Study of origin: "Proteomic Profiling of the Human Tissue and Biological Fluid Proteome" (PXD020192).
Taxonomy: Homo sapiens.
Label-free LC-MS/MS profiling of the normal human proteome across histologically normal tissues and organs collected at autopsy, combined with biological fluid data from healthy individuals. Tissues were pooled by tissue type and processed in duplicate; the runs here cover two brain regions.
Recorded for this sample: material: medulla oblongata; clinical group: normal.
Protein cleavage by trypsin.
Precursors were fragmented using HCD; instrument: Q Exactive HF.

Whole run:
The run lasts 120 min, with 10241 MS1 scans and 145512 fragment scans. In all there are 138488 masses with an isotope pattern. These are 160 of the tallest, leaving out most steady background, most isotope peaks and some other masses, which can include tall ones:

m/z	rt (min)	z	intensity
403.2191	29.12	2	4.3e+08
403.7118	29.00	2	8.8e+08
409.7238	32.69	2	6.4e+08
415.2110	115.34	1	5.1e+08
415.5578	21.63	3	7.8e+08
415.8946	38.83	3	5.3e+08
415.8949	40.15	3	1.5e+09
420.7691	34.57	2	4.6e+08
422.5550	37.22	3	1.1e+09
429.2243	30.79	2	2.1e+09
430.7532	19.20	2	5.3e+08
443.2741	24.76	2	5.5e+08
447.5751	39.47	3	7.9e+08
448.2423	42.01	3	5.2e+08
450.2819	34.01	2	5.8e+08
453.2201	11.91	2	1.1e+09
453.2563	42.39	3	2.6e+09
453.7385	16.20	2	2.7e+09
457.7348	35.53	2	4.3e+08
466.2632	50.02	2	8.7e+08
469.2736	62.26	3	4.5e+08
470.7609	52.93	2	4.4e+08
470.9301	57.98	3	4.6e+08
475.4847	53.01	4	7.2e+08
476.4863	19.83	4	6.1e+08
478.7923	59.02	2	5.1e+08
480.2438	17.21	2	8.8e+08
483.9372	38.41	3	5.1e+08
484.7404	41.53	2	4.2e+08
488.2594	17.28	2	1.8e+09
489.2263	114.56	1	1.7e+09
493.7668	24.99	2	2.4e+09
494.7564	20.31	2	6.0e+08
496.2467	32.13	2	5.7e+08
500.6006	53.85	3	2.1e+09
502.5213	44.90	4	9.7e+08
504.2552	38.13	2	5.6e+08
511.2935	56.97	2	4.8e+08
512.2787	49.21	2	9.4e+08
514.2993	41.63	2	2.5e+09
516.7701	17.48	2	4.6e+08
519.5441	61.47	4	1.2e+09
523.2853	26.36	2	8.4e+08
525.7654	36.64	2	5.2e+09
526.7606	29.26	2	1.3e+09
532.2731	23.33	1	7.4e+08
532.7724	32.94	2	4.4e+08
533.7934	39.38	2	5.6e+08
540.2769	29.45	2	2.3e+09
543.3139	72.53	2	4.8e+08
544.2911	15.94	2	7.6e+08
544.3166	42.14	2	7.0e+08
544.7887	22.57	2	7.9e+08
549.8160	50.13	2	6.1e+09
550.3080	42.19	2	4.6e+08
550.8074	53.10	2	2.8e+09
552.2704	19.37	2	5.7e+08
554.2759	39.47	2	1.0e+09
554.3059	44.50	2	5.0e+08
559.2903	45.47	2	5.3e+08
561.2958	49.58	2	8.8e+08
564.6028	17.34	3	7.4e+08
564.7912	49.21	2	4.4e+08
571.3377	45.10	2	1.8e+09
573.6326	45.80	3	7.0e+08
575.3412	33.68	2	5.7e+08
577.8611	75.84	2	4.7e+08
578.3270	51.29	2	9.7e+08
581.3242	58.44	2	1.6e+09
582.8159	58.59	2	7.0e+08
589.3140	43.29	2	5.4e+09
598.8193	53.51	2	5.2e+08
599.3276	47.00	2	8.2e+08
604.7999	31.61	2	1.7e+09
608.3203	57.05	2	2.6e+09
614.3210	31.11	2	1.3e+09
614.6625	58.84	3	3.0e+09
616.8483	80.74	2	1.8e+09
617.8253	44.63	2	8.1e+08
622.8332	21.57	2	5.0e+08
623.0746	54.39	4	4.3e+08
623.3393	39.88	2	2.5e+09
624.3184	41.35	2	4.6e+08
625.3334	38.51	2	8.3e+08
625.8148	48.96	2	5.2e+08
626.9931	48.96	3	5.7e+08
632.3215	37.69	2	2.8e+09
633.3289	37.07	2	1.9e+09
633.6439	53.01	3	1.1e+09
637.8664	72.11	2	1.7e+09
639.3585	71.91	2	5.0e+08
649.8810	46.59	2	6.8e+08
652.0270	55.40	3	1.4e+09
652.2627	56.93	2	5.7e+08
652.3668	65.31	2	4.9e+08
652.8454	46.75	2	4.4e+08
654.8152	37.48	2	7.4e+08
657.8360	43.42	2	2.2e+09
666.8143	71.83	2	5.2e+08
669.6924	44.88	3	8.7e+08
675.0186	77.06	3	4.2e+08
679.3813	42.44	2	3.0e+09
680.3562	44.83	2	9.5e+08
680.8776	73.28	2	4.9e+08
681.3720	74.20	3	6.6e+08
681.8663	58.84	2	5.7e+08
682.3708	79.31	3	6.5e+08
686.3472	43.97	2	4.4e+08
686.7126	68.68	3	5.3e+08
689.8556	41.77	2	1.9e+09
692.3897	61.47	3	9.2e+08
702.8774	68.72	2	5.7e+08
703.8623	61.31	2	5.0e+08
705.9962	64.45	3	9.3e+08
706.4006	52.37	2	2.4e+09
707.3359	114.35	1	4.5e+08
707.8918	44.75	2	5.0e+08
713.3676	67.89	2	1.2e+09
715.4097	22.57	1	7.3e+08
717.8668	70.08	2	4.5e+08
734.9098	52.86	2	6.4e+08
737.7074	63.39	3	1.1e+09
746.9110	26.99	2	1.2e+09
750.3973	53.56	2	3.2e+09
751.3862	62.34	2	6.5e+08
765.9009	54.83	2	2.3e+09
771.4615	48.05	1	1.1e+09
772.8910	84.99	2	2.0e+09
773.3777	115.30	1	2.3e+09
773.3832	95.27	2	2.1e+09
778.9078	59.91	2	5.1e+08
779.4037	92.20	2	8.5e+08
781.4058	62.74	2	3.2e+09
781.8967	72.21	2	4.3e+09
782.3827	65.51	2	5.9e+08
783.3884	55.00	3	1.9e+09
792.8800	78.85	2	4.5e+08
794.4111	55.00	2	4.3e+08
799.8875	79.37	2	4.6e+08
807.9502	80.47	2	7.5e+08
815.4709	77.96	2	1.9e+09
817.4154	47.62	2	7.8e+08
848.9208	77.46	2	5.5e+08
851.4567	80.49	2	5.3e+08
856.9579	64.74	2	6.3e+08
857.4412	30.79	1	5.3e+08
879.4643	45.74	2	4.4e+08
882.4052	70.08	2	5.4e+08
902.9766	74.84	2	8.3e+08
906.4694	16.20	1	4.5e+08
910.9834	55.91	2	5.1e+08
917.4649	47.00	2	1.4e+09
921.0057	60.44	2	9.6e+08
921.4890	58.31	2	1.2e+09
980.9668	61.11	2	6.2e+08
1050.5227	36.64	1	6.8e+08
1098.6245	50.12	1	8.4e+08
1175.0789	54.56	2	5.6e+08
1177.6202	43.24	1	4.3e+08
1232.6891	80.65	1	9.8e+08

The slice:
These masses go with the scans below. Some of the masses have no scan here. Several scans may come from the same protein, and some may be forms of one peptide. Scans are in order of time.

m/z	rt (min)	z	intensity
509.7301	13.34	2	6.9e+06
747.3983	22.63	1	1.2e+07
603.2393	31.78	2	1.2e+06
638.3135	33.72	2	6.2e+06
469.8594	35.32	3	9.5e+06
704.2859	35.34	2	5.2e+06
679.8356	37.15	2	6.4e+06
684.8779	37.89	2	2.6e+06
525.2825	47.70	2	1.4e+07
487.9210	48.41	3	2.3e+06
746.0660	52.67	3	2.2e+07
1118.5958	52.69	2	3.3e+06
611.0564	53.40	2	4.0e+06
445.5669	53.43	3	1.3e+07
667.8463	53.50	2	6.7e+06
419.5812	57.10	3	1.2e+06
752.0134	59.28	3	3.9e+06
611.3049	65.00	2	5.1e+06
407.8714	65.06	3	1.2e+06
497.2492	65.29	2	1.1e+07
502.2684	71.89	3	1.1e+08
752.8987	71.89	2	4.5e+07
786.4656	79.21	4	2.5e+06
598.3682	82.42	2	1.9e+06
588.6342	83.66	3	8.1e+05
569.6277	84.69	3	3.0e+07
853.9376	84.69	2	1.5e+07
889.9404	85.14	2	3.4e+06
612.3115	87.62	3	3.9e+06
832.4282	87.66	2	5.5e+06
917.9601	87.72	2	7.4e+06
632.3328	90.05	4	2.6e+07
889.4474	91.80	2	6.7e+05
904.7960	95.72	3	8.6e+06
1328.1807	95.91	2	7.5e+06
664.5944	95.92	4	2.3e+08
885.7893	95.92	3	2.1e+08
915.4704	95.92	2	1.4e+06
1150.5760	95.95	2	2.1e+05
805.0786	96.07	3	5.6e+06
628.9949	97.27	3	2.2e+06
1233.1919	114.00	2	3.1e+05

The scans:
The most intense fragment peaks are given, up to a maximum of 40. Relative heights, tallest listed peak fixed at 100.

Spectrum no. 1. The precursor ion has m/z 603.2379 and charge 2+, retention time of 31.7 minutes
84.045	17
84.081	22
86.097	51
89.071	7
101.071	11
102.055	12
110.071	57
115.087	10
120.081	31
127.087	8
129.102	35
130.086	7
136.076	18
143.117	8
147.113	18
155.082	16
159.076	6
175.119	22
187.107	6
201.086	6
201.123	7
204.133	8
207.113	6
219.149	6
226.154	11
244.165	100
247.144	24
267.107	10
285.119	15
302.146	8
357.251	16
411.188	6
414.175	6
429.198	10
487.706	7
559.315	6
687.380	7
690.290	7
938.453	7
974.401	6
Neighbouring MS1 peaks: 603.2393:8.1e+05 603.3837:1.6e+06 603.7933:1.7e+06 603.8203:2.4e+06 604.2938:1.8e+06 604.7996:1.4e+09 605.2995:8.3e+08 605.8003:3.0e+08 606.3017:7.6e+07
Proposed sequence: AC[Carbamidomethyl]HEFFEHE (0.30)
From: Protein S100-B (S100B, P04271), if the peptide is right
Annotated peaks:
imm. E-H2O	84.045
imm. E	102.055
imm. H	110.071
imm. F	120.081
y2-H2O	267.107
y2	285.119
HEF internal	414.175
y7++	487.706
y5-H2O	690.290
y7	974.401

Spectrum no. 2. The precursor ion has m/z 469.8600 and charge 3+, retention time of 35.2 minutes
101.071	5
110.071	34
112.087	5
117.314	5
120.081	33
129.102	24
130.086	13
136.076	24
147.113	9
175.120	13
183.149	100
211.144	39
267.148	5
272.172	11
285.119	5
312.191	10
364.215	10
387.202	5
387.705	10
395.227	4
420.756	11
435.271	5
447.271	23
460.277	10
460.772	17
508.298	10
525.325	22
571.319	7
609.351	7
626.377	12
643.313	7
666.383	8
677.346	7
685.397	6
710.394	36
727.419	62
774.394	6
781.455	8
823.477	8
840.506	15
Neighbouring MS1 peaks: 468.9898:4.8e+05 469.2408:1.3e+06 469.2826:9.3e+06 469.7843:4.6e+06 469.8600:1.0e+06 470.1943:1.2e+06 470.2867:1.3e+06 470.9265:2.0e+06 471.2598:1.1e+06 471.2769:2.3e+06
Proposed sequence: TTAC[Carbamidomethyl]HEFFEHE (0.35)
From: Protein S100-B (S100B, P04271), if the peptide is right
Annotated peaks:
imm. H	110.071
imm. F	120.081
y2	285.119

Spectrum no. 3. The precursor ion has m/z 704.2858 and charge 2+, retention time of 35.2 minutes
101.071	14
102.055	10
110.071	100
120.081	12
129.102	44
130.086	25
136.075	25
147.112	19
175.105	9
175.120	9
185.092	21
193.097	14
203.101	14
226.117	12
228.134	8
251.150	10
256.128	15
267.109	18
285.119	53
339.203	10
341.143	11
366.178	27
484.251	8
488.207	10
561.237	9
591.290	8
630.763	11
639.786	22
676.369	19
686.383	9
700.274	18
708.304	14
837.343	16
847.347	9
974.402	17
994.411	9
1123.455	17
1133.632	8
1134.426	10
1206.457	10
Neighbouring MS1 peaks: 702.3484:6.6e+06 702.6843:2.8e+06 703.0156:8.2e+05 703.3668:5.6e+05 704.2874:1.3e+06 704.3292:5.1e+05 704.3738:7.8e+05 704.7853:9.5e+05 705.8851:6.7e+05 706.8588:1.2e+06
Proposed sequence: TTAC[Carbamidomethyl]HEFFEHE (0.99)
From: Protein S100-B (S100B, P04271)
Annotated peaks:
imm. E	102.055
imm. H	110.071
imm. F	120.081
a2	175.105
b2-H2O	185.092
b2	203.101
b3-H2O	256.128
y2-H2O	267.109
y2	285.119
y4	561.237
b10++	630.763
b6	700.274
y5	708.304
y6	837.343
b7	847.347
y7	974.402
b8	994.411
b9	1123.455
y8	1134.426

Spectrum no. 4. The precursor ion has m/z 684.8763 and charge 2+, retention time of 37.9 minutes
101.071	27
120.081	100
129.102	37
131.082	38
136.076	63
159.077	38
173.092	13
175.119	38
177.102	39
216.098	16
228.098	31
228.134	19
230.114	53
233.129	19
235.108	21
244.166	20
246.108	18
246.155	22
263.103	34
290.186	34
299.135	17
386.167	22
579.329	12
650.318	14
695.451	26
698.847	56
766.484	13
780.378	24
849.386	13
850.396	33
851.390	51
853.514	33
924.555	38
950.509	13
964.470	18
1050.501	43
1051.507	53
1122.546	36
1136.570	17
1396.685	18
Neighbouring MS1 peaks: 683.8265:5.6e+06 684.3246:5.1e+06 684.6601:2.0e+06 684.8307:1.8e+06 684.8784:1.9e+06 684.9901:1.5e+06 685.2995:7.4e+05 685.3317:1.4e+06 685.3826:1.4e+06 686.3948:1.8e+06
Proposed sequence: SAASQASAPILGAPK (0.99)
From: Microtubule-associated protein 6 (MAP6, Q96JE9)
Annotated peaks:
imm. Q	101.071
y1-H2O	129.102
a2	131.082
b2	159.077
b3	230.114
y2	244.166
b4-H2O	299.135
y7	695.451
y8	766.484
y9	853.514
y10	924.555

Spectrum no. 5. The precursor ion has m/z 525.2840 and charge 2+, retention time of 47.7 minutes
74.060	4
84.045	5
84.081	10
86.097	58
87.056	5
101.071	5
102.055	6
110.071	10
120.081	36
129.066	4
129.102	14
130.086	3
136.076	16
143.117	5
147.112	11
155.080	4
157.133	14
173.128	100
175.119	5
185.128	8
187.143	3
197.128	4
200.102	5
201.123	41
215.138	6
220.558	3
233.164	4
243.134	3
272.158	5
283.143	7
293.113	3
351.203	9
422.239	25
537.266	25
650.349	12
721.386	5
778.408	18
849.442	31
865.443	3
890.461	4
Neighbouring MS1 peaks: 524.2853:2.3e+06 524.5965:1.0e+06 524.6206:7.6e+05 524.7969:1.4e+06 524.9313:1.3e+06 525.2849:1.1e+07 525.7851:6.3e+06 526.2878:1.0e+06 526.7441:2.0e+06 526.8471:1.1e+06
Proposed sequence: KPSSLDQFK (0.80)
From: Engulfment and cell motility protein 1 (ELMO1, Q92556), if the peptide is right
Annotated peaks:
imm. Q-NH3	84.045
imm. K-NH3	84.081
imm. L/I	86.097
imm. Q	101.071
imm. F	120.081
y1-H2O	129.102
y1-NH3	130.086
y1	147.112
y3	422.239
y4	537.266
y5	650.349

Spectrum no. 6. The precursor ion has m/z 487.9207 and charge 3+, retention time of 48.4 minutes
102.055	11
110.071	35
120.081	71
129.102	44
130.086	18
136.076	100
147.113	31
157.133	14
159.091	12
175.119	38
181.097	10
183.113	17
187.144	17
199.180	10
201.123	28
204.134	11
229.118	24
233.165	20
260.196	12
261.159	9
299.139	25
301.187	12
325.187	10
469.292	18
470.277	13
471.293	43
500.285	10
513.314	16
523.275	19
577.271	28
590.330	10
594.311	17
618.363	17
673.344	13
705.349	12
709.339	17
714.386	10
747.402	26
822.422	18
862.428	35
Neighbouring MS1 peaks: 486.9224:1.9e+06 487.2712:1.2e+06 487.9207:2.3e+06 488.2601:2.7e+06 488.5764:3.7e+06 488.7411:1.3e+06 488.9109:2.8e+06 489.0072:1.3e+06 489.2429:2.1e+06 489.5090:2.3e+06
Proposed sequence: YYVTIIDAPGH[Carbamidomethyl]R (0.40)
From: Elongation factor 1-alpha 1 (EEF1A1, P68104) (or a close relative), if the peptide is right
Annotated peaks:
imm. H	110.071
imm. Y	136.076
y1	175.119
a2	299.139
y4	523.275
y5	594.311
y6	709.339
y7	822.422

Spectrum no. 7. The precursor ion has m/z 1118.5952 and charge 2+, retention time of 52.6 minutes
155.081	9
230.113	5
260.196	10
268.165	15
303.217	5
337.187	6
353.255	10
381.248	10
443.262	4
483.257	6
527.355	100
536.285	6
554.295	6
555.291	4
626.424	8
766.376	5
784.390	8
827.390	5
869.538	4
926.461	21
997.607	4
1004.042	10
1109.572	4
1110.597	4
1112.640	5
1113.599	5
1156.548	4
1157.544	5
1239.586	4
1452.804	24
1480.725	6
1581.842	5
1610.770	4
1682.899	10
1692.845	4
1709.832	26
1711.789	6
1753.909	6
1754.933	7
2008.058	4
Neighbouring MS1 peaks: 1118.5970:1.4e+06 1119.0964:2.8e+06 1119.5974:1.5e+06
Proposed sequence: TQGPVATEPDKDQGSVVPGLLK (0.99)
From: Microtubule-associated protein 6 (MAP6, Q96JE9)
Annotated peaks:
GP internal	155.081
b2	230.113
y2	260.196
PVA internal	268.165
PGLL internal	381.248
b5	483.257
y5	527.355
b6-H2O	536.285
b6	554.295
y6	626.424
b8-H2O	766.376
b8	784.390
y9	869.538
y10	997.607
y20++	1004.042
y11	1112.640
b12	1239.586
y14	1452.804
y15	1581.842
b16	1610.770
y16	1682.899
b17	1709.832
y17	1753.909

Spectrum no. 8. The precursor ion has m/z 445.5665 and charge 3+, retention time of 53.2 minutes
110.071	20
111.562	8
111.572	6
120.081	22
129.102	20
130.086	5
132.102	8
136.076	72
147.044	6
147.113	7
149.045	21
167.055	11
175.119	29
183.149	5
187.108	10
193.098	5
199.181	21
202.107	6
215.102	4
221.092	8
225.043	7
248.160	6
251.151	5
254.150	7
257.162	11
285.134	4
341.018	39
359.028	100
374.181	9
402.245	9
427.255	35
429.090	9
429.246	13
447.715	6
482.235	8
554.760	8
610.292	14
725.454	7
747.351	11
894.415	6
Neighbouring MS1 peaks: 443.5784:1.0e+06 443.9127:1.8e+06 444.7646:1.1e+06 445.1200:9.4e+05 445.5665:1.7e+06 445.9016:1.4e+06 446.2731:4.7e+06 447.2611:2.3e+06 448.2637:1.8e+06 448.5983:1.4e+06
Proposed sequence: LIDVFHQYSGR (0.99)
From: Protein S100-B (S100B, P04271)
Annotated peaks:
imm. H	110.071
imm. F	120.081
imm. Y	136.076
y1	175.119
a2	199.181
y6++	374.181
y7++	447.715
y4	482.235
y9++	554.760
y5	610.292
y6	747.351
y7	894.415

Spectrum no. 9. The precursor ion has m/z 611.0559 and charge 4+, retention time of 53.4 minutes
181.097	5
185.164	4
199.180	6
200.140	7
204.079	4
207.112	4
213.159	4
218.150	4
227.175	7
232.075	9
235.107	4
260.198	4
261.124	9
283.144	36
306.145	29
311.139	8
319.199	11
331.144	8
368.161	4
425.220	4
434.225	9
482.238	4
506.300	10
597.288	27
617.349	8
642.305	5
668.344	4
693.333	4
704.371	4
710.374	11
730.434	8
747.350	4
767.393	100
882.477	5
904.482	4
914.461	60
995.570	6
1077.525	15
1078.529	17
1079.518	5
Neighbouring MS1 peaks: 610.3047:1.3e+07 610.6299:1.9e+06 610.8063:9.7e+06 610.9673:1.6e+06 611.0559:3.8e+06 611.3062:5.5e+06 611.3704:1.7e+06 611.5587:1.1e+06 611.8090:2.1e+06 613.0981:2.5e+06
Proposed sequence: no peptide assigned

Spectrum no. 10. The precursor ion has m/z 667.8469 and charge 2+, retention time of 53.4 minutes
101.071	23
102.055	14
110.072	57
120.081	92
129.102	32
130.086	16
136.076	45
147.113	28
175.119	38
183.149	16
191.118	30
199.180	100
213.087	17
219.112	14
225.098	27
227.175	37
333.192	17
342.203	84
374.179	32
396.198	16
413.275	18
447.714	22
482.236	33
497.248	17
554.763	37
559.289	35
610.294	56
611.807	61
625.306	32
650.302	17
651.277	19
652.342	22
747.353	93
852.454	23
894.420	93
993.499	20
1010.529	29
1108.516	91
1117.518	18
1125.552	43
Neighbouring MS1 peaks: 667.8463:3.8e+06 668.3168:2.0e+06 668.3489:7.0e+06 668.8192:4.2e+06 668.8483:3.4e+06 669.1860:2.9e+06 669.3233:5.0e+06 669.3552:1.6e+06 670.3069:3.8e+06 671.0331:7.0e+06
The same neutral mass as scan 8, in a different charge state and at about the same time. Shared peaks include that scan's y1, y4, y5, y6, y6++, y7, y7++ and y9++.
Proposed sequence: LIDVFHQYSGR (0.99)
From: Protein S100-B (S100B, P04271)
Annotated peaks:
imm. Q	101.071
imm. H	110.072
imm. F	120.081
imm. Y	136.076
y1	175.119
a2	199.180
b2	227.175
b3	342.203
y6++	374.179
y7++	447.714
y4	482.236
y8++	497.248
y9++	554.763
y5	610.294
y6	747.353
y7	894.420
y9	1108.516

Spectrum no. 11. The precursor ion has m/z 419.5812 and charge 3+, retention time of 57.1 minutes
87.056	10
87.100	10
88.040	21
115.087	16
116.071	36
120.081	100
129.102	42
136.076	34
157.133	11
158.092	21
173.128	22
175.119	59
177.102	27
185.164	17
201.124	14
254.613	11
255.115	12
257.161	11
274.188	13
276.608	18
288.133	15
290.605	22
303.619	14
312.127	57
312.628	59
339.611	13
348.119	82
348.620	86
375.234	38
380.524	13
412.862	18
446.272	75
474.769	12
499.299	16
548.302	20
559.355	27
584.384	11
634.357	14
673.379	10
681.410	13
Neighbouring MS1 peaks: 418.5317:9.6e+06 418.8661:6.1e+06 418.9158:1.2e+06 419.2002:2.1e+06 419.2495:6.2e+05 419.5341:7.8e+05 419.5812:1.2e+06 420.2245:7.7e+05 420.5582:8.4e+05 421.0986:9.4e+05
Proposed sequence: SARLALEVLER (0.90)
From: A-kinase-interacting protein 1 (AKIP1, Q9NQ31)
Annotated peaks:
b3++	158.092
y1	175.119
b5	499.299

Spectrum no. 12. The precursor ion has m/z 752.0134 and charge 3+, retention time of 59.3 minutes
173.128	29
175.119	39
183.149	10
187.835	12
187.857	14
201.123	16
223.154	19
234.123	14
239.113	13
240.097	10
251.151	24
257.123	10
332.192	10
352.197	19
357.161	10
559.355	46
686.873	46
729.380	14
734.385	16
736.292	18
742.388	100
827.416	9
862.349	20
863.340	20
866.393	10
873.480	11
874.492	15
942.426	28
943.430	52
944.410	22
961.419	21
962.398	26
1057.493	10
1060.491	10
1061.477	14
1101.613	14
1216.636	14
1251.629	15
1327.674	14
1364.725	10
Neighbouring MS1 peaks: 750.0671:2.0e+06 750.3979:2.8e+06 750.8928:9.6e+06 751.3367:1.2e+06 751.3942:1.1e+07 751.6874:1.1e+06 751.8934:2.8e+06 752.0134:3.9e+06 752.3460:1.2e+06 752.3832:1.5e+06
Proposed sequence: QFYDQALQ[Deamidated]QAVVDDDANNAK (0.30); QFYDQALQQ[Deamidated]AVVDDDANNAK (0.25); QFYDQALQQAVVDDDAN[Deamidated]NAK (0.15); Q[Deamidated]FYDQALQQAVVDDDANNAK (0.05)
The fragments leave the site open.
From: CD81 antigen (CD81, P60033), if the peptide is right
Annotated peaks (top candidate):
y2-NH3	201.123
y3	332.192
b6-NH3	736.292
y8	862.349
b7	866.393
y9	961.419
y10	1060.491

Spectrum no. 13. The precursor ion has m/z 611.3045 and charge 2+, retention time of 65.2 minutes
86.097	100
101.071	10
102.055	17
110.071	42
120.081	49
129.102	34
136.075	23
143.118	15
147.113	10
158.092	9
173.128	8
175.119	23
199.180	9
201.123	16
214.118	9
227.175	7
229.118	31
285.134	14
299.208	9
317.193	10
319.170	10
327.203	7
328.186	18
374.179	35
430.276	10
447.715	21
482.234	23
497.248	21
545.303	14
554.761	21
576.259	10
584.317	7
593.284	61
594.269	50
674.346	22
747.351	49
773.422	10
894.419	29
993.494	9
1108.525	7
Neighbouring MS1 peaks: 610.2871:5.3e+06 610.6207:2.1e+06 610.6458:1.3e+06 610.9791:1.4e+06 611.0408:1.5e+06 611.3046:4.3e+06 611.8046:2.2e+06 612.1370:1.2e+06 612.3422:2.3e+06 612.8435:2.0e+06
Compared with scan 8, this peptide measures about 113.08 Da lighter. Recurring here: scan 8's y1, y4, y6, y6++, y7, y7++ and y9++.
Proposed sequence: IDVFHQYSGR (0.99)
From: Protein S100-B (S100B, P04271)
Annotated peaks:
imm. L/I	86.097
imm. Q	101.071
imm. H	110.071
imm. F	120.081
imm. Y	136.075
y1-NH3	158.092
y1	175.119
a2	201.123
b2	229.118
FH internal	285.134
y3	319.170
b3	328.186
y6++	374.179
y7++	447.715
y4	482.234
y8++	497.248
y9++	554.761
FHQY internal	576.259
y6	747.351
y7	894.419
y8	993.494
y9	1108.525

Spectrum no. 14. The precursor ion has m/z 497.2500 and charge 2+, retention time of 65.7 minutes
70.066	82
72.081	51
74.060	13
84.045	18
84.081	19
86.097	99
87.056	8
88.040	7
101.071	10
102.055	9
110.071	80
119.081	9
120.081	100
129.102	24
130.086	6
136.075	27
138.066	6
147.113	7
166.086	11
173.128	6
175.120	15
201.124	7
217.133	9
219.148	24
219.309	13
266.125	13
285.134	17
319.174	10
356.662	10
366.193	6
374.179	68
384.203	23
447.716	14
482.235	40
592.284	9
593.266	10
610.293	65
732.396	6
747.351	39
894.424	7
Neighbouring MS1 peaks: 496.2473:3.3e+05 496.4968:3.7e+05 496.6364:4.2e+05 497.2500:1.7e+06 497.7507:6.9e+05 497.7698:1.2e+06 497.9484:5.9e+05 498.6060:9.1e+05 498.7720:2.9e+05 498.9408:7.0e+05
Compared with scan 13, the neutral mass is about 228.11 Da lighter. Recurring here: scan 13's y1, y3, y4, y6, y6++, y7 and y7++.
Proposed sequence: VFHQYSGR (0.99)
From: Protein S100-B (S100B, P04271)
Annotated peaks:
imm. V	72.081
imm. Q-NH3	84.045
imm. Q	101.071
imm. H	110.071
imm. F	120.081
imm. Y	136.075
y1	175.120
a2	219.148
HQ internal	266.125
FH internal	285.134
y3	319.174
b3-H2O	366.193
y6++	374.179
b3	384.203
y7++	447.716
y4	482.235
y5-H2O	592.284
y5-NH3	593.266
y5	610.293
y6	747.351
y7	894.424

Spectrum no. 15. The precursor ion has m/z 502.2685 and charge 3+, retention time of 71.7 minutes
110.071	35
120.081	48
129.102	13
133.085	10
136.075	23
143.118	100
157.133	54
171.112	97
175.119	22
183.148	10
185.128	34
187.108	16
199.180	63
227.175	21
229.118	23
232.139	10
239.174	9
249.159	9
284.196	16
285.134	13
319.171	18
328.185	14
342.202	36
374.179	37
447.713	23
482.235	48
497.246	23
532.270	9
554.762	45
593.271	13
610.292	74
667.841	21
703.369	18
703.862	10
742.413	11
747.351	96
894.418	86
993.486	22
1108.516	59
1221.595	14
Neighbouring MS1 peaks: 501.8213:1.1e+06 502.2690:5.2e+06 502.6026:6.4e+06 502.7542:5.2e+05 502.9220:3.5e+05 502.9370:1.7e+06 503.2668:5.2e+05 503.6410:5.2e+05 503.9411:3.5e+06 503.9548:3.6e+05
Compared with scan 10, the neutral mass is about 170.10 Da heavier. Shared peaks include scan 10's y5, y6, y6++, y7, y7++, y8++, y9 and y9++.
Proposed sequence: VALIDVFHQYSGR (0.99)
From: Protein S100-B (S100B, P04271)
Annotated peaks:
imm. H	110.071
imm. F	120.081
imm. Y	136.075
a2	143.118
AL-CO internal	157.133
b2	171.112
y1	175.119
AL internal	185.128
LI-CO internal	199.180
LI internal	227.175
ID internal	229.118
y2	232.139
b3	284.196
FH internal	285.134
y3	319.171
IDV internal	328.185
LID internal	342.202
y6++	374.179
y7++	447.713
y4	482.235
y8++	497.246
y9++	554.762
y5-NH3	593.271
y5	610.292
y11++	667.841
y12++	703.369
y6	747.351
y7	894.418
y8	993.486
y9	1108.516
y10	1221.595

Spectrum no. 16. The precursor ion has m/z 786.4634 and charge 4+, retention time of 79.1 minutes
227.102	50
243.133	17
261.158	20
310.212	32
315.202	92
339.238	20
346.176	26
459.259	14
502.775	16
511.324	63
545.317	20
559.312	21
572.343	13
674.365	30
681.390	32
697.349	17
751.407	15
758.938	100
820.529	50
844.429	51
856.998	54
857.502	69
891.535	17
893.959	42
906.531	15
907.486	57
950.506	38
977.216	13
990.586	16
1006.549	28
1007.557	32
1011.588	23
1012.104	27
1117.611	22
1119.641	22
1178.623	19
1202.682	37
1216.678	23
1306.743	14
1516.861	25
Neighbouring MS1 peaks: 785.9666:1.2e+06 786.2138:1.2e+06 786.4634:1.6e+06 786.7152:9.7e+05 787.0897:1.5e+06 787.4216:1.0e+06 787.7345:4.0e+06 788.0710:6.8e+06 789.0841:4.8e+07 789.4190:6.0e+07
Proposed sequence: IVPEPLKN[Deamidated]QVPIVPVPLKDQDPLVPVPAK with an M+2 precursor (0.55); IVPEPLKNQ[Deamidated]VPIVPVPLKDQDPLVPVPAK with an M+2 precursor (0.35)
From: Microtubule-associated protein 6 (MAP6, Q96JE9)
Annotated peaks (top candidate):
PE internal	227.102
b3	310.212
y3	315.202
PLK internal	339.238
y5	511.324
PLKN[Deamidated]QV internal	681.390
PLKDQD internal	697.349
y14++	758.938
y8	820.529
y16++	856.998
y16++ isotope	857.502
y17++	906.531
y19++	1011.588
b10	1119.641
y11	1178.623
b11	1216.678
y12	1306.743
y14	1516.861

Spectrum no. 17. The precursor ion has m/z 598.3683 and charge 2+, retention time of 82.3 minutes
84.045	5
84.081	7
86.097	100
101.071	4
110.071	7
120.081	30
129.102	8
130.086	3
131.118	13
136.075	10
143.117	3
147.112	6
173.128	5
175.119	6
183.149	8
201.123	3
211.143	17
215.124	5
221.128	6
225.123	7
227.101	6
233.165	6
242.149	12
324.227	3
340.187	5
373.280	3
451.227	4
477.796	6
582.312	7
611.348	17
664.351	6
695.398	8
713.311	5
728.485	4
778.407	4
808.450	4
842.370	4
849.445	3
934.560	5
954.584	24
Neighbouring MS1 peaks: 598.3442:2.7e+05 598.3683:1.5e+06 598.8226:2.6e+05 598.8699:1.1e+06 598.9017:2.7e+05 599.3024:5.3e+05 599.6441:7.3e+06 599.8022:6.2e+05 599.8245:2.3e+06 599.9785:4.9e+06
Proposed sequence: IQPEILELIK (0.90)
From: Engulfment and cell motility protein 1 (ELMO1, Q92556) (or a close relative)
Annotated peaks:
imm. E-H2O	84.045
imm. K-NH3	84.081
imm. L/I	86.097
imm. Q	101.071
y1-H2O	129.102
y1-NH3	130.086
y1	147.112
b2-NH3	225.123
PE internal	227.101
b2	242.149
PEI internal	340.187
y3	373.280
y8++	477.796
PEILE internal	582.312
PEILEL internal	695.398
y6	728.485
y8	954.584

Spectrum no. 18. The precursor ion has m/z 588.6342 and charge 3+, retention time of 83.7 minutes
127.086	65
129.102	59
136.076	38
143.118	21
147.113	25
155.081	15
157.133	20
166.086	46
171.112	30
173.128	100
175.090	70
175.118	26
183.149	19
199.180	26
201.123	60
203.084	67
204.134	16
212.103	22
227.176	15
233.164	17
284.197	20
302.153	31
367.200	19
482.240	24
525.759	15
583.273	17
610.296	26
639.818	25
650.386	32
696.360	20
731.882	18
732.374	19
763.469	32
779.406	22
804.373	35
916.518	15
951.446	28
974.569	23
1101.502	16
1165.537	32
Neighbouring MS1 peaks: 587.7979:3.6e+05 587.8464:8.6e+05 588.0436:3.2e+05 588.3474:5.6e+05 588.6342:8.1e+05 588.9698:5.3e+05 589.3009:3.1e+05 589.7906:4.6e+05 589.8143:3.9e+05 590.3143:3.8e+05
Relative to scan 15, this peptide measures about 259.10 Da heavier. Recurring here: that scan's y1, y4 and y5.
Proposed sequence: AMVALIDVFH[Carbamidomethyl]QYSGR (0.90)
From: Protein S100-B (S100B, P04271)
Annotated peaks:
imm. Y	136.076
a2	175.090
y1	175.118
b2	203.084
VAL internal	284.197
b3	302.153
y4	482.240
y8++	525.759
y9++	583.273
y5	610.296
y10++	639.818
y11++	696.360
y12++	731.882
y6	804.373
y7	951.446
y9	1165.537

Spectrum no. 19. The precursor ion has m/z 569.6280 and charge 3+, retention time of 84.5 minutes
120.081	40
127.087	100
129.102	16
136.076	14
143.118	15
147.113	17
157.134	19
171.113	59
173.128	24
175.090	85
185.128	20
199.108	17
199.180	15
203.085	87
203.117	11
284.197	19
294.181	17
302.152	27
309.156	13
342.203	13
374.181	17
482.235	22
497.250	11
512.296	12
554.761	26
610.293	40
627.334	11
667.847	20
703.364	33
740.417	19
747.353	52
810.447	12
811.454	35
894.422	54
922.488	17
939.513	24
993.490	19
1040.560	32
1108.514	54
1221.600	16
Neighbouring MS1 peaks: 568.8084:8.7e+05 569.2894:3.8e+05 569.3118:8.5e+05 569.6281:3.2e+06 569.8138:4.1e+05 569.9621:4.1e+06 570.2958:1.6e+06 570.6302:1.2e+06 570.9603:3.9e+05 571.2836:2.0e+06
Compared with scan 18, this peptide measures about 57.02 Da lighter. The peaks in common include scan 18's b2, b3, y4 and y5. Shifted by that mass, divided by the ion's charge: that scan's y6 to 747.353, y7 to 894.422, y8++ to 497.250, y9 to 1108.514, y9++ to 554.761.
Proposed sequence: AMVALIDVFHQYSGR (0.99)
From: Protein S100-B (S100B, P04271)
Annotated peaks:
imm. F	120.081
imm. Y	136.076
VA-CO internal	143.118
AL-CO internal	157.134
VA internal	171.113
a2	175.090
AL internal	185.128
b2	203.085
VAL internal	284.197
b3	302.152
LID internal	342.203
y6++	374.181
y4	482.235
y8++	497.250
y9++	554.761
y5	610.293
y11++	667.847
y12++	703.364
y6	747.353
y7	894.422
y8	993.490
y9	1108.514
y10	1221.600

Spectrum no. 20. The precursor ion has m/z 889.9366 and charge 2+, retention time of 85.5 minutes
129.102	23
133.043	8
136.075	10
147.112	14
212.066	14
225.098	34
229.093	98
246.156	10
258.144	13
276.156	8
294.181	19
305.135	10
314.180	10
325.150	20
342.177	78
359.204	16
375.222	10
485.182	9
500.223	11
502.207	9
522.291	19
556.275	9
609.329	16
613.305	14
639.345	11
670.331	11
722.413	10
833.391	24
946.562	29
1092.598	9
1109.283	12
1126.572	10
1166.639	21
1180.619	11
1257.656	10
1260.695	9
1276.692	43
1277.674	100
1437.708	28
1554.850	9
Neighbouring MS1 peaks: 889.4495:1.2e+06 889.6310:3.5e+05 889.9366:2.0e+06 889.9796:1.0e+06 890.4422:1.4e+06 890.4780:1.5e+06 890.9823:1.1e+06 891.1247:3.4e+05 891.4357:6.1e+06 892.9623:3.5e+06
Proposed sequence: NNLC[Carbamidomethyl]PSGSNIISN[Deamidated]LFK (0.95)
From: CD81 antigen (CD81, P60033)
Annotated peaks:
y1-H2O	129.102
imm. C(cam)	133.043
y1	147.112
b2-NH3	212.066
b2	229.093
y2	294.181
a3	314.180
b3-NH3	325.150
b3	342.177
b4-NH3	485.182
b4	502.207
y4	522.291
PSGSNI internal	556.275
y5	609.329
y12++	639.345
y6	722.413
y11	1180.619
y12	1277.674
y13	1437.708

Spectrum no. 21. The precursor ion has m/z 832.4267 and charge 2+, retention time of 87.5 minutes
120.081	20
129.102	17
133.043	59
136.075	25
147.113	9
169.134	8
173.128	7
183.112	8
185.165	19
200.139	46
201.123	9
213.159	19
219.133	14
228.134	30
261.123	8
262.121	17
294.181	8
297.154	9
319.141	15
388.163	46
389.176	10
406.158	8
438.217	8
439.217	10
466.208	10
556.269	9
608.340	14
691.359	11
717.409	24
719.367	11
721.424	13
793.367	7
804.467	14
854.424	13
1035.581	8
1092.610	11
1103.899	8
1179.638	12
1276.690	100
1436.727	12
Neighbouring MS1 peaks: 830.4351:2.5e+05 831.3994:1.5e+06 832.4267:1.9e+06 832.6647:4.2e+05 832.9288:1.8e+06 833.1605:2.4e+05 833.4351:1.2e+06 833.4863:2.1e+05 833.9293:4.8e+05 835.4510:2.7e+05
Proposed sequence: NLC[Carbamidomethyl]PSGSNIISNLFK (0.99)
From: CD81 antigen (CD81, P60033)
Annotated peaks:
imm. F	120.081
y1-H2O	129.102
imm. C(cam)	133.043
y1	147.113
IS-CO internal	173.128
IS-H2O internal	183.112
a2	200.139
IS internal	201.123
b2	228.134
y2	294.181
b3	388.163
PSGSNI internal	556.269
y5	608.340
y6	721.424
y9	1035.581
y10	1092.610
y11	1179.638
y12	1276.690
y13	1436.727

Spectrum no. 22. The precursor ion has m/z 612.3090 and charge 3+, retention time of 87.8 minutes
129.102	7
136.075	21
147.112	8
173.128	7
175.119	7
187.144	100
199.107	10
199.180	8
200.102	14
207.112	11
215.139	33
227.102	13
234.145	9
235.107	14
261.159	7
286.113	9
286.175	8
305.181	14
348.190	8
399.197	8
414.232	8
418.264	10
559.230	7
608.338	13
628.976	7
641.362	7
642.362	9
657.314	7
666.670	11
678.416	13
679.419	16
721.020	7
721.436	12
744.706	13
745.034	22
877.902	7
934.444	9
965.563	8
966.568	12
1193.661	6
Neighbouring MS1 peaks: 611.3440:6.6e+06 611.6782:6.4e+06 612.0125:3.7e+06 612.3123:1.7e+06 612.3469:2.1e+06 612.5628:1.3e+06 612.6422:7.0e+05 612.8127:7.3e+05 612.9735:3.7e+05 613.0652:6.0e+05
Proposed sequence: [Carbamidomethyl]-NNLC[Carbamidomethyl]PSGSNIISNLFK (0.40)
From: CD81 antigen (CD81, P60033), if the peptide is right
Annotated peaks:
y1-H2O	129.102
y1	147.112
y4++	261.159
b2	286.113
b3	399.197
b4	559.230
y5	608.338

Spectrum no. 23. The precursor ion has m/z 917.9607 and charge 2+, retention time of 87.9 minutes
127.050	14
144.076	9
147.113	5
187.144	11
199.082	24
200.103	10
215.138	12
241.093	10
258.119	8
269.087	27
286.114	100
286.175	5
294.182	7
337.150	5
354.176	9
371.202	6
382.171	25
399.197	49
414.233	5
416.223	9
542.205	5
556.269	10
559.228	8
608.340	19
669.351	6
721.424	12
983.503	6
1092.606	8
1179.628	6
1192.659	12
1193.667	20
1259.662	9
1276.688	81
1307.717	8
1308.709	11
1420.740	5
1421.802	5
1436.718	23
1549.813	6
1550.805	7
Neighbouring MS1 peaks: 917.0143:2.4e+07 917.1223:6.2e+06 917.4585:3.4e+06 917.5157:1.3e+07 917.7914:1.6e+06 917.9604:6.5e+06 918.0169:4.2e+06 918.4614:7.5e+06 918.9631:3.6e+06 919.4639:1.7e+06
Proposed sequence: [Carbamidomethyl]-NNLC[Carbamidomethyl]PSGSNIISNLFK (0.45)
From: CD81 antigen (CD81, P60033), if the peptide is right
Annotated peaks:
a1	144.076
y1	147.113
a2	258.119
b2-NH3	269.087
b2	286.114
y2	294.182
a3	371.202
b3-NH3	382.171
b3	399.197
b4-NH3	542.205
PSGSNI internal	556.269
b4	559.228
y5	608.340
y6	721.424
y10	1092.606
y11	1179.628
y12-NH3	1259.662
y12	1276.688
y13	1436.718
y14	1549.813
y14 isotope	1550.805

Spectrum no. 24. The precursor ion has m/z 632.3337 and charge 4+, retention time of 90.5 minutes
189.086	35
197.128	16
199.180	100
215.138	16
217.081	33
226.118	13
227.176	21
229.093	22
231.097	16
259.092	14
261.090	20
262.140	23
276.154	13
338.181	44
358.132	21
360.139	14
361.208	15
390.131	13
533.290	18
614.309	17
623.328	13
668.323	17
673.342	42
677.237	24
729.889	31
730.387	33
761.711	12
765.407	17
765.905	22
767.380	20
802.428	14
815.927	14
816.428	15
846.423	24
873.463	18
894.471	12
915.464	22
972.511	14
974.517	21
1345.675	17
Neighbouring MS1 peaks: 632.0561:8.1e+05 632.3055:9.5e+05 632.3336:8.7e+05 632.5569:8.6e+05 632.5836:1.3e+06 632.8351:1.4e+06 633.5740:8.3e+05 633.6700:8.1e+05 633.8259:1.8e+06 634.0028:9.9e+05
Proposed sequence: LINNELSHFLEEIKEQEVVDK (0.90)
From: Protein S100-B (S100B, P04271)
Annotated peaks:
a2	199.180
b2	227.176
y2	262.140
LSH internal	338.181
y3	361.208
y11++	673.342
y12++	729.889
y12++ isotope	730.387
y19+++	767.380
y7	846.423
y15++	915.464
y8	974.517
y11	1345.675

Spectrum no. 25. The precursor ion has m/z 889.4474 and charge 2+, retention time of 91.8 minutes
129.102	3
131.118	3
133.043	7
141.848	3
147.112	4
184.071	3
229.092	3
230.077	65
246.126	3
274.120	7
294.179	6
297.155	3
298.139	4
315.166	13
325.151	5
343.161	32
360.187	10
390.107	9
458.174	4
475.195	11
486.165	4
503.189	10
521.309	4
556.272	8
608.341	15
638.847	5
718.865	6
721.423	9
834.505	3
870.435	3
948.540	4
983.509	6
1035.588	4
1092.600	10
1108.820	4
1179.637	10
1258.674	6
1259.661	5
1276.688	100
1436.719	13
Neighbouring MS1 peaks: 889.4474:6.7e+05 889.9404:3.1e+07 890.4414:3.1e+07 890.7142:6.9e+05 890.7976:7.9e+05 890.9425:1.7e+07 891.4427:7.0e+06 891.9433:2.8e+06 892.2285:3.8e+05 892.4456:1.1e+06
Compared with scan 20, this peptide measures about 0.98 Da lighter. Shared peaks include scan 20's b2, y1 and y2. Moved by the same mass: scan 20's y4 to 521.309, y5 to 608.341, y6 to 721.423, y11 to 1179.637, y12 to 1276.688.
Proposed sequence: NNLC[Carbamidomethyl]PSGSNIISNLFK (0.99)
From: CD81 antigen (CD81, P60033)
Annotated peaks:
y1-H2O	129.102
imm. C(cam)	133.043
y1	147.112
b2	229.092
LC[Carbamidomethyl]-CO internal	246.126
LC[Carbamidomethyl] internal	274.120
y2	294.179
SNI-H2O internal	297.155
SNI internal	315.166
b3-NH3	325.151
y4	521.309
PSGSNI internal	556.272
y5	608.341
y12++	638.847
y13++	718.865
y6	721.423
y7	834.505
y8	948.540
y9	1035.588
y10	1092.600
y11	1179.637
y12-H2O	1258.674
y12-NH3	1259.661
y12	1276.688
y13	1436.719

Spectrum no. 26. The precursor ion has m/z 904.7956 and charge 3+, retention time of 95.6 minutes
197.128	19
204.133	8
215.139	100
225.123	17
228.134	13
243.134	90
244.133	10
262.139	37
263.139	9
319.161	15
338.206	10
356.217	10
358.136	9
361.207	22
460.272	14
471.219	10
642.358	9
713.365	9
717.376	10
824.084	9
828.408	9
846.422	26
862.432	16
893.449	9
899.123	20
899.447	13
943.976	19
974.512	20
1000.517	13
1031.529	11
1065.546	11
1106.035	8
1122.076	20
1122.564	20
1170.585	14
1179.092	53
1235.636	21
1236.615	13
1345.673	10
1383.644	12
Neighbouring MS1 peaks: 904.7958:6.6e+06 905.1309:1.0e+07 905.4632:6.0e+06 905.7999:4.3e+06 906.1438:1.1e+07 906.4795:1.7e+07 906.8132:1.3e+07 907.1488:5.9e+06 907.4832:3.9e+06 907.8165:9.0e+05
Against scan 24, the neutral mass is about 186.06 Da heavier. Recurring here: that scan's y2, y3, y7, y8 and y11.
Proposed sequence: ELINNELSH[Carbamidomethyl]FLEEIKEQEVVDK (0.65)
From: Protein S100-B (S100B, P04271), if the peptide is right
Annotated peaks:
a2	215.139
b2-H2O	225.123
IN internal	228.134
b2	243.134
y2-H2O	244.133
y2	262.139
b3-H2O	338.206
b3	356.217
NNE internal	358.136
y3	361.207
y4	460.272
INNE internal	471.219
y6	717.376
y20+++	824.084
y7-H2O	828.408
y7	846.422
precursor-NH3+++	899.123
y15++	943.976
y8	974.512
y16++	1000.517
y18++	1122.076
y19-NH3++	1170.585
y19++	1179.092
y20++	1235.636
b10-H2O	1236.615
y11	1345.673

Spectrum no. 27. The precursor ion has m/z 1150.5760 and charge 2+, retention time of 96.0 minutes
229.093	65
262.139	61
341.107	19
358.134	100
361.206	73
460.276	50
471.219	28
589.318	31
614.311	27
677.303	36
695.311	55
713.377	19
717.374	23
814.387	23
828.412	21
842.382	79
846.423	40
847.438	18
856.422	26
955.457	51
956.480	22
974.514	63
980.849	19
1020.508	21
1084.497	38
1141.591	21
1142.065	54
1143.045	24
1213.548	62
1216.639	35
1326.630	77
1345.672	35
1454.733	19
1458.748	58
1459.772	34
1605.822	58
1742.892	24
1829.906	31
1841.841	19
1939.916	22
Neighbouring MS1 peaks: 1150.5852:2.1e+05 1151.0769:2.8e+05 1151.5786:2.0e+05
Compared with scan 24, this peptide measures about 226.17 Da lighter. Recurring here: that scan's y2, y3, y7, y8 and y11.
Proposed sequence: NNELSHFLEEIKEQEVVDK (0.99)
From: Protein S100-B (S100B, P04271)
Annotated peaks:
b2	229.093
y2	262.139
b3-NH3	341.107
b3	358.134
y3	361.206
y4	460.276
b4	471.219
y5	589.318
b6-H2O	677.303
b6	695.311
y6	717.374
a7	814.387
y7-H2O	828.412
b7	842.382
y7	846.423
b14++	856.422
b8	955.457
y8	974.514
b9	1084.497
precursor-NH3++	1142.065
b10	1213.548
y10	1216.639
b11	1326.630
y11	1345.672
b12	1454.733
y12	1458.748
y13	1605.822
y14	1742.892
y15	1829.906
b16	1939.916

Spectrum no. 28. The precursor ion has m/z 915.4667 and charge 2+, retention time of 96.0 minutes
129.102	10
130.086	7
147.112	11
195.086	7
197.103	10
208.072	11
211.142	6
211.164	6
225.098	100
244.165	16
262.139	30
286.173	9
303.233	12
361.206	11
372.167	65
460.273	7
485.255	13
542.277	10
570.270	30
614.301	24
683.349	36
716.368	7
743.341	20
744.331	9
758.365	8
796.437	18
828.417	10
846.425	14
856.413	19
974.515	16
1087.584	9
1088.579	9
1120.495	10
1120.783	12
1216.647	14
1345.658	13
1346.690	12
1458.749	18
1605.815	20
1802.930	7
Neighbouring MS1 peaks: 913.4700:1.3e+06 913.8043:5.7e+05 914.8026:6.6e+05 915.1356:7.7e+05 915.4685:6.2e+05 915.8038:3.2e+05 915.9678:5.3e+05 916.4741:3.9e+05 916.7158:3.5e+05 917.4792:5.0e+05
Against scan 27, the neutral mass is about 470.22 Da lighter. Recurring here: that scan's y3, y4, y7, y8, y10, y11, y12 and y13. Moved by the same mass: that scan's b6 to 225.098 (b2 here), b7 to 372.167 (b3 here), b10 to 743.341 (b6 here), b11 to 856.413 (b7 here).
Proposed sequence: SHFLEEIKEQEVVDK (0.99)
From: Protein S100-B (S100B, P04271)
Annotated peaks:
y1-H2O	129.102
y1-NH3	130.086
y1	147.112
a2	197.103
b2	225.098
y2	262.139
y3	361.206
b3	372.167
y4	460.273
b4	485.255
b5	614.301
b6	743.341
y7-H2O	828.417
y7	846.425
b7	856.413
y8	974.515
y9	1087.584
y9 isotope	1088.579
y10	1216.647
y11	1345.658
y12	1458.749
y13	1605.815

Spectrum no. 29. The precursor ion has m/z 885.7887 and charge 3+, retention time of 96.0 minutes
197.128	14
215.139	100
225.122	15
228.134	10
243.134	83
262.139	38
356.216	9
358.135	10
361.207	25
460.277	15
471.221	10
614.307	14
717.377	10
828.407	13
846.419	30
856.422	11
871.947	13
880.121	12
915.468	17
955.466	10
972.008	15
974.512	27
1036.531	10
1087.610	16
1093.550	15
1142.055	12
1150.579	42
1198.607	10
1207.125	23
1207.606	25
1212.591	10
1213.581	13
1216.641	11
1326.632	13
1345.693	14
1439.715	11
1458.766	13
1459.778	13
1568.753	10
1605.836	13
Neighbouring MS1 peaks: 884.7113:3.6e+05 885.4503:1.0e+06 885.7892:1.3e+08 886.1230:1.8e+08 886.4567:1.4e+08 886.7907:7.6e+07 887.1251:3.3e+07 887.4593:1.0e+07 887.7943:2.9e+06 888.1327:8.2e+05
Compared with scan 24, this peptide measures about 129.04 Da heavier. Shared peaks include scan 24's y2, y3, y7, y8, y11 and y15++. Shifted by that mass: that scan's b2 to 356.216 (b3 here).
Proposed sequence: ELINNELSHFLEEIKEQEVVDK (0.99)
From: Protein S100-B (S100B, P04271)
Annotated peaks:
a2	215.139
b2-H2O	225.122
IN internal	228.134
b2	243.134
y2	262.139
b3	356.216
NNE internal	358.135
y3	361.207
y4	460.277
INNE internal	471.221
y6	717.377
y7-H2O	828.407
y7	846.419
y14++	871.947
precursor-NH3+++	880.121
y15++	915.468
y16++	972.008
y8	974.512
y17++	1036.531
y18++	1093.550
y19-NH3++	1142.055
y19++	1150.579
y20-NH3++	1198.607
y20++	1207.125
y10	1216.641
y11	1345.693
b12	1439.715
y12	1458.766
y12 isotope	1459.778
b13	1568.753
y13	1605.836

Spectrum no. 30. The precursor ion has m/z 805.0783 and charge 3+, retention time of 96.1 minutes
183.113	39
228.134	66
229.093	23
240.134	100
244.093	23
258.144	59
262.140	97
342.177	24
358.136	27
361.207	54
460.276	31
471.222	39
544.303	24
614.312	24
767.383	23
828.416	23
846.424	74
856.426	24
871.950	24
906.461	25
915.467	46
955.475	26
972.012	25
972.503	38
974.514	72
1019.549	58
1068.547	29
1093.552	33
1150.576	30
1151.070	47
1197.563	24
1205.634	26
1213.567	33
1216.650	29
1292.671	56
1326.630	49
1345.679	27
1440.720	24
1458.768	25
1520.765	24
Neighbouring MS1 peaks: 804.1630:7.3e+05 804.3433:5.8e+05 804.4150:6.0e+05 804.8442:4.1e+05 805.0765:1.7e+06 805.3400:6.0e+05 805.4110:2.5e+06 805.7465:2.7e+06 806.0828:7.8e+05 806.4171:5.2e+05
Compared with scan 27, the neutral mass is about 113.08 Da heavier. The peaks in common include scan 27's y2, y3, y4, y7, y8, y10, y11 and y12. Moved by the same mass: scan 27's b2 to 342.177 (b3 here), b3 to 471.222 (b4 here), b8 to 1068.547 (b9 here), b10 to 1326.630 (b11 here).
Proposed sequence: INNELSHFLEEIKEQEVVDK (0.99)
From: Protein S100-B (S100B, P04271)
Annotated peaks:
b2	228.134
NN internal	229.093
KE-H2O internal	240.134
NE internal	244.093
KE internal	258.144
y2	262.140
b3	342.177
NNE internal	358.136
y3	361.207
y4	460.276
b4	471.222
y9++	544.303
y19+++	767.383
y7-H2O	828.416
y7	846.424
y14++	871.950
y15-H2O++	906.461
y15++	915.467
y16++	972.012
y8	974.514
b9	1068.547
y18++	1093.552
y19++	1150.576
y19++ isotope	1151.070
y10	1216.650
b11	1326.630
y11	1345.679
y12	1458.768

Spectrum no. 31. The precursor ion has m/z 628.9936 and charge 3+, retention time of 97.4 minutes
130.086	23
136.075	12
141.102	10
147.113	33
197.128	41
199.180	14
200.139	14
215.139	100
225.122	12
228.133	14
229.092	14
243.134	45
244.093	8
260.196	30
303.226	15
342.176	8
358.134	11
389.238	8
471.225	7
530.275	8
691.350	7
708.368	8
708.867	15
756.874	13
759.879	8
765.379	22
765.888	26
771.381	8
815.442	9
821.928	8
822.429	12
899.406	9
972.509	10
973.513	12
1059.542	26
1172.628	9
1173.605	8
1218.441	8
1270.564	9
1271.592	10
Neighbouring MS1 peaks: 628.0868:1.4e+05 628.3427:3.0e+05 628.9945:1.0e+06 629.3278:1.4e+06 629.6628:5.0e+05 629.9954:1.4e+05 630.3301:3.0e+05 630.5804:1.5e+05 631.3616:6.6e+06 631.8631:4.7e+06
Relative to scan 29, this peptide measures about 770.39 Da lighter. The peaks in common include scan 29's b2. Moved by the same mass, divided by the ion's charge: that scan's y15++ to 530.275 (y8++ here), y18++ to 708.368 (y11++ here), y19++ to 765.379 (y12++ here), y20++ to 821.928 (y13++ here).
Proposed sequence: ELINNELSH[Carbamidomethyl]FLEEIK (0.65); ELINNELSHFLE[Carbamidomethyl]EIK (0.10)
The fragments leave the site open.
From: Protein S100-B (S100B, P04271), if the peptide is right
Annotated peaks (top candidate):
y1-NH3	130.086
y1	147.113
IN-CO internal	200.139
a2	215.139
b2-H2O	225.122
IN internal	228.133
NN internal	229.092
b2	243.134
NE internal	244.093
y2	260.196
INN internal	342.176
NNE internal	358.134
y3	389.238
y8++	530.275
y11++	708.368
y12-NH3++	756.874
y12++	765.379
y12++ isotope	765.888
y13++	821.928
y13++ isotope	822.429
y7	972.509
y7 isotope	973.513
y8	1059.542
y9	1172.628

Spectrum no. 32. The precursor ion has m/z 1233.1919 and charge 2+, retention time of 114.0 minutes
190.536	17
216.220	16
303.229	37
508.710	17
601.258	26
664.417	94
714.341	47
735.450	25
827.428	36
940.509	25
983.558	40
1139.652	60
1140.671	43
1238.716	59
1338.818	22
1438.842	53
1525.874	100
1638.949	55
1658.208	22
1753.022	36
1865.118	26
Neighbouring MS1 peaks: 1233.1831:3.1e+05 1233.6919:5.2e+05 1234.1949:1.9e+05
Proposed sequence: ADSQAQLLLSTVVGVFTAPGLHLK (0.90)
From: Angiotensinogen (AGT, P01019)
Annotated peaks:
b6	601.258
y6	664.417
b7	714.341
y7	735.450
b8	827.428
b9	940.509
y9	983.558
y11	1139.652
y12	1238.716
y14	1438.842
y15	1525.874
y16	1638.949
y18	1865.118

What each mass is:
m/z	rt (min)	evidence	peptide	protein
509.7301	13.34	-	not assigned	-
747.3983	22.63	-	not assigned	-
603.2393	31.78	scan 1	AC[Carbamidomethyl]HEFFEHE (only a guess)	S100B, if the peptide is right
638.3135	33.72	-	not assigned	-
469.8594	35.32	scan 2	TTAC[Carbamidomethyl]HEFFEHE (only a guess)	S100B, if the peptide is right
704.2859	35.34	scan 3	TTAC[Carbamidomethyl]HEFFEHE	S100B
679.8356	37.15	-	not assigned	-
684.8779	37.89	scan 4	SAASQASAPILGAPK	MAP6
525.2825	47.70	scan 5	KPSSLDQFK (uncertain)	ELMO1, if the peptide is right
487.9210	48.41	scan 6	YYVTIIDAPGH[Carbamidomethyl]R (only a guess)	EEF1A1 (or a close relative), if the peptide is right
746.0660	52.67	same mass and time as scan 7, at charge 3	TQGPVATEPDKDQGSVVPGLLK	MAP6
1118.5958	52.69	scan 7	TQGPVATEPDKDQGSVVPGLLK	MAP6
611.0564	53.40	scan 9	not assigned	-
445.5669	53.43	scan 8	LIDVFHQYSGR	S100B
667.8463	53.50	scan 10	LIDVFHQYSGR	S100B
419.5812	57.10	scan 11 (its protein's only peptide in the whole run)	SARLALEVLER	AKIP1 (rests on one peptide)
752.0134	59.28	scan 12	QFYDQALQ[Deamidated]QAVVDDDANNAK (only a guess)	CD81, if the peptide is right
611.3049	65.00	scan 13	IDVFHQYSGR	S100B
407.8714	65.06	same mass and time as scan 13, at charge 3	IDVFHQYSGR	S100B
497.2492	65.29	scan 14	VFHQYSGR	S100B
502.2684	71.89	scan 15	VALIDVFHQYSGR	S100B
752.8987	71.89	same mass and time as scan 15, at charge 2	VALIDVFHQYSGR	S100B
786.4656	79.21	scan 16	IVPEPLKN[Deamidated]QVPIVPVPLKDQDPLVPVPAK with an M+2 precursor (uncertain)	MAP6
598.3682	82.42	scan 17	IQPEILELIK	ELMO1 (or a close relative)
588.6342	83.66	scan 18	AMVALIDVFH[Carbamidomethyl]QYSGR	S100B
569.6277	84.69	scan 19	AMVALIDVFHQYSGR	S100B
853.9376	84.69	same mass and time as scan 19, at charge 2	AMVALIDVFHQYSGR	S100B
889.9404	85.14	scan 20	NNLC[Carbamidomethyl]PSGSNIISN[Deamidated]LFK	CD81
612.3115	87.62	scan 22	[Carbamidomethyl]-NNLC[Carbamidomethyl]PSGSNIISNLFK (only a guess)	CD81, if the peptide is right
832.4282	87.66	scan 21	NLC[Carbamidomethyl]PSGSNIISNLFK	CD81
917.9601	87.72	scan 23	[Carbamidomethyl]-NNLC[Carbamidomethyl]PSGSNIISNLFK (only a guess)	CD81, if the peptide is right
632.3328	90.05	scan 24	LINNELSHFLEEIKEQEVVDK	S100B
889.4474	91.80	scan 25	NNLC[Carbamidomethyl]PSGSNIISNLFK	CD81
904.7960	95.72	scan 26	ELINNELSH[Carbamidomethyl]FLEEIKEQEVVDK (uncertain)	S100B, if the peptide is right
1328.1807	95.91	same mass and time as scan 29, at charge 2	ELINNELSHFLEEIKEQEVVDK	S100B
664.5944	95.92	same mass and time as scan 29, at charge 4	ELINNELSHFLEEIKEQEVVDK	S100B
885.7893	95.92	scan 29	ELINNELSHFLEEIKEQEVVDK	S100B
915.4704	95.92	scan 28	SHFLEEIKEQEVVDK	S100B
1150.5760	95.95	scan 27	NNELSHFLEEIKEQEVVDK	S100B
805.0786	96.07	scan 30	INNELSHFLEEIKEQEVVDK	S100B
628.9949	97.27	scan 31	ELINNELSH[Carbamidomethyl]FLEEIK (uncertain)	S100B, if the peptide is right
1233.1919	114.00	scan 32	ADSQAQLLLSTVVGVFTAPGLHLK	AGT

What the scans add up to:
- Scans 3, 8, 10, 13, 14, 15, 18, 19, 24, 27, 28, 29 and 30: 11 peptides of Protein S100-B (S100B, P04271). These scans cover residues 7-21, 35-56 and 82-92 of its 92 residues. Scans 1, 2, 26 and 31 may belong here too.
- Scans 4, 7 and 16: 3 peptides of Microtubule-associated protein 6 (MAP6, Q96JE9). These scans cover residues 181-195, 451-472 and 741-769 of its 813 residues.
- Scans 20, 21 and 25: 2 peptides of CD81 antigen (CD81, P60033). These scans cover residues 172-187 of its 236 residues. Scans 12, 22 and 23 may belong here too.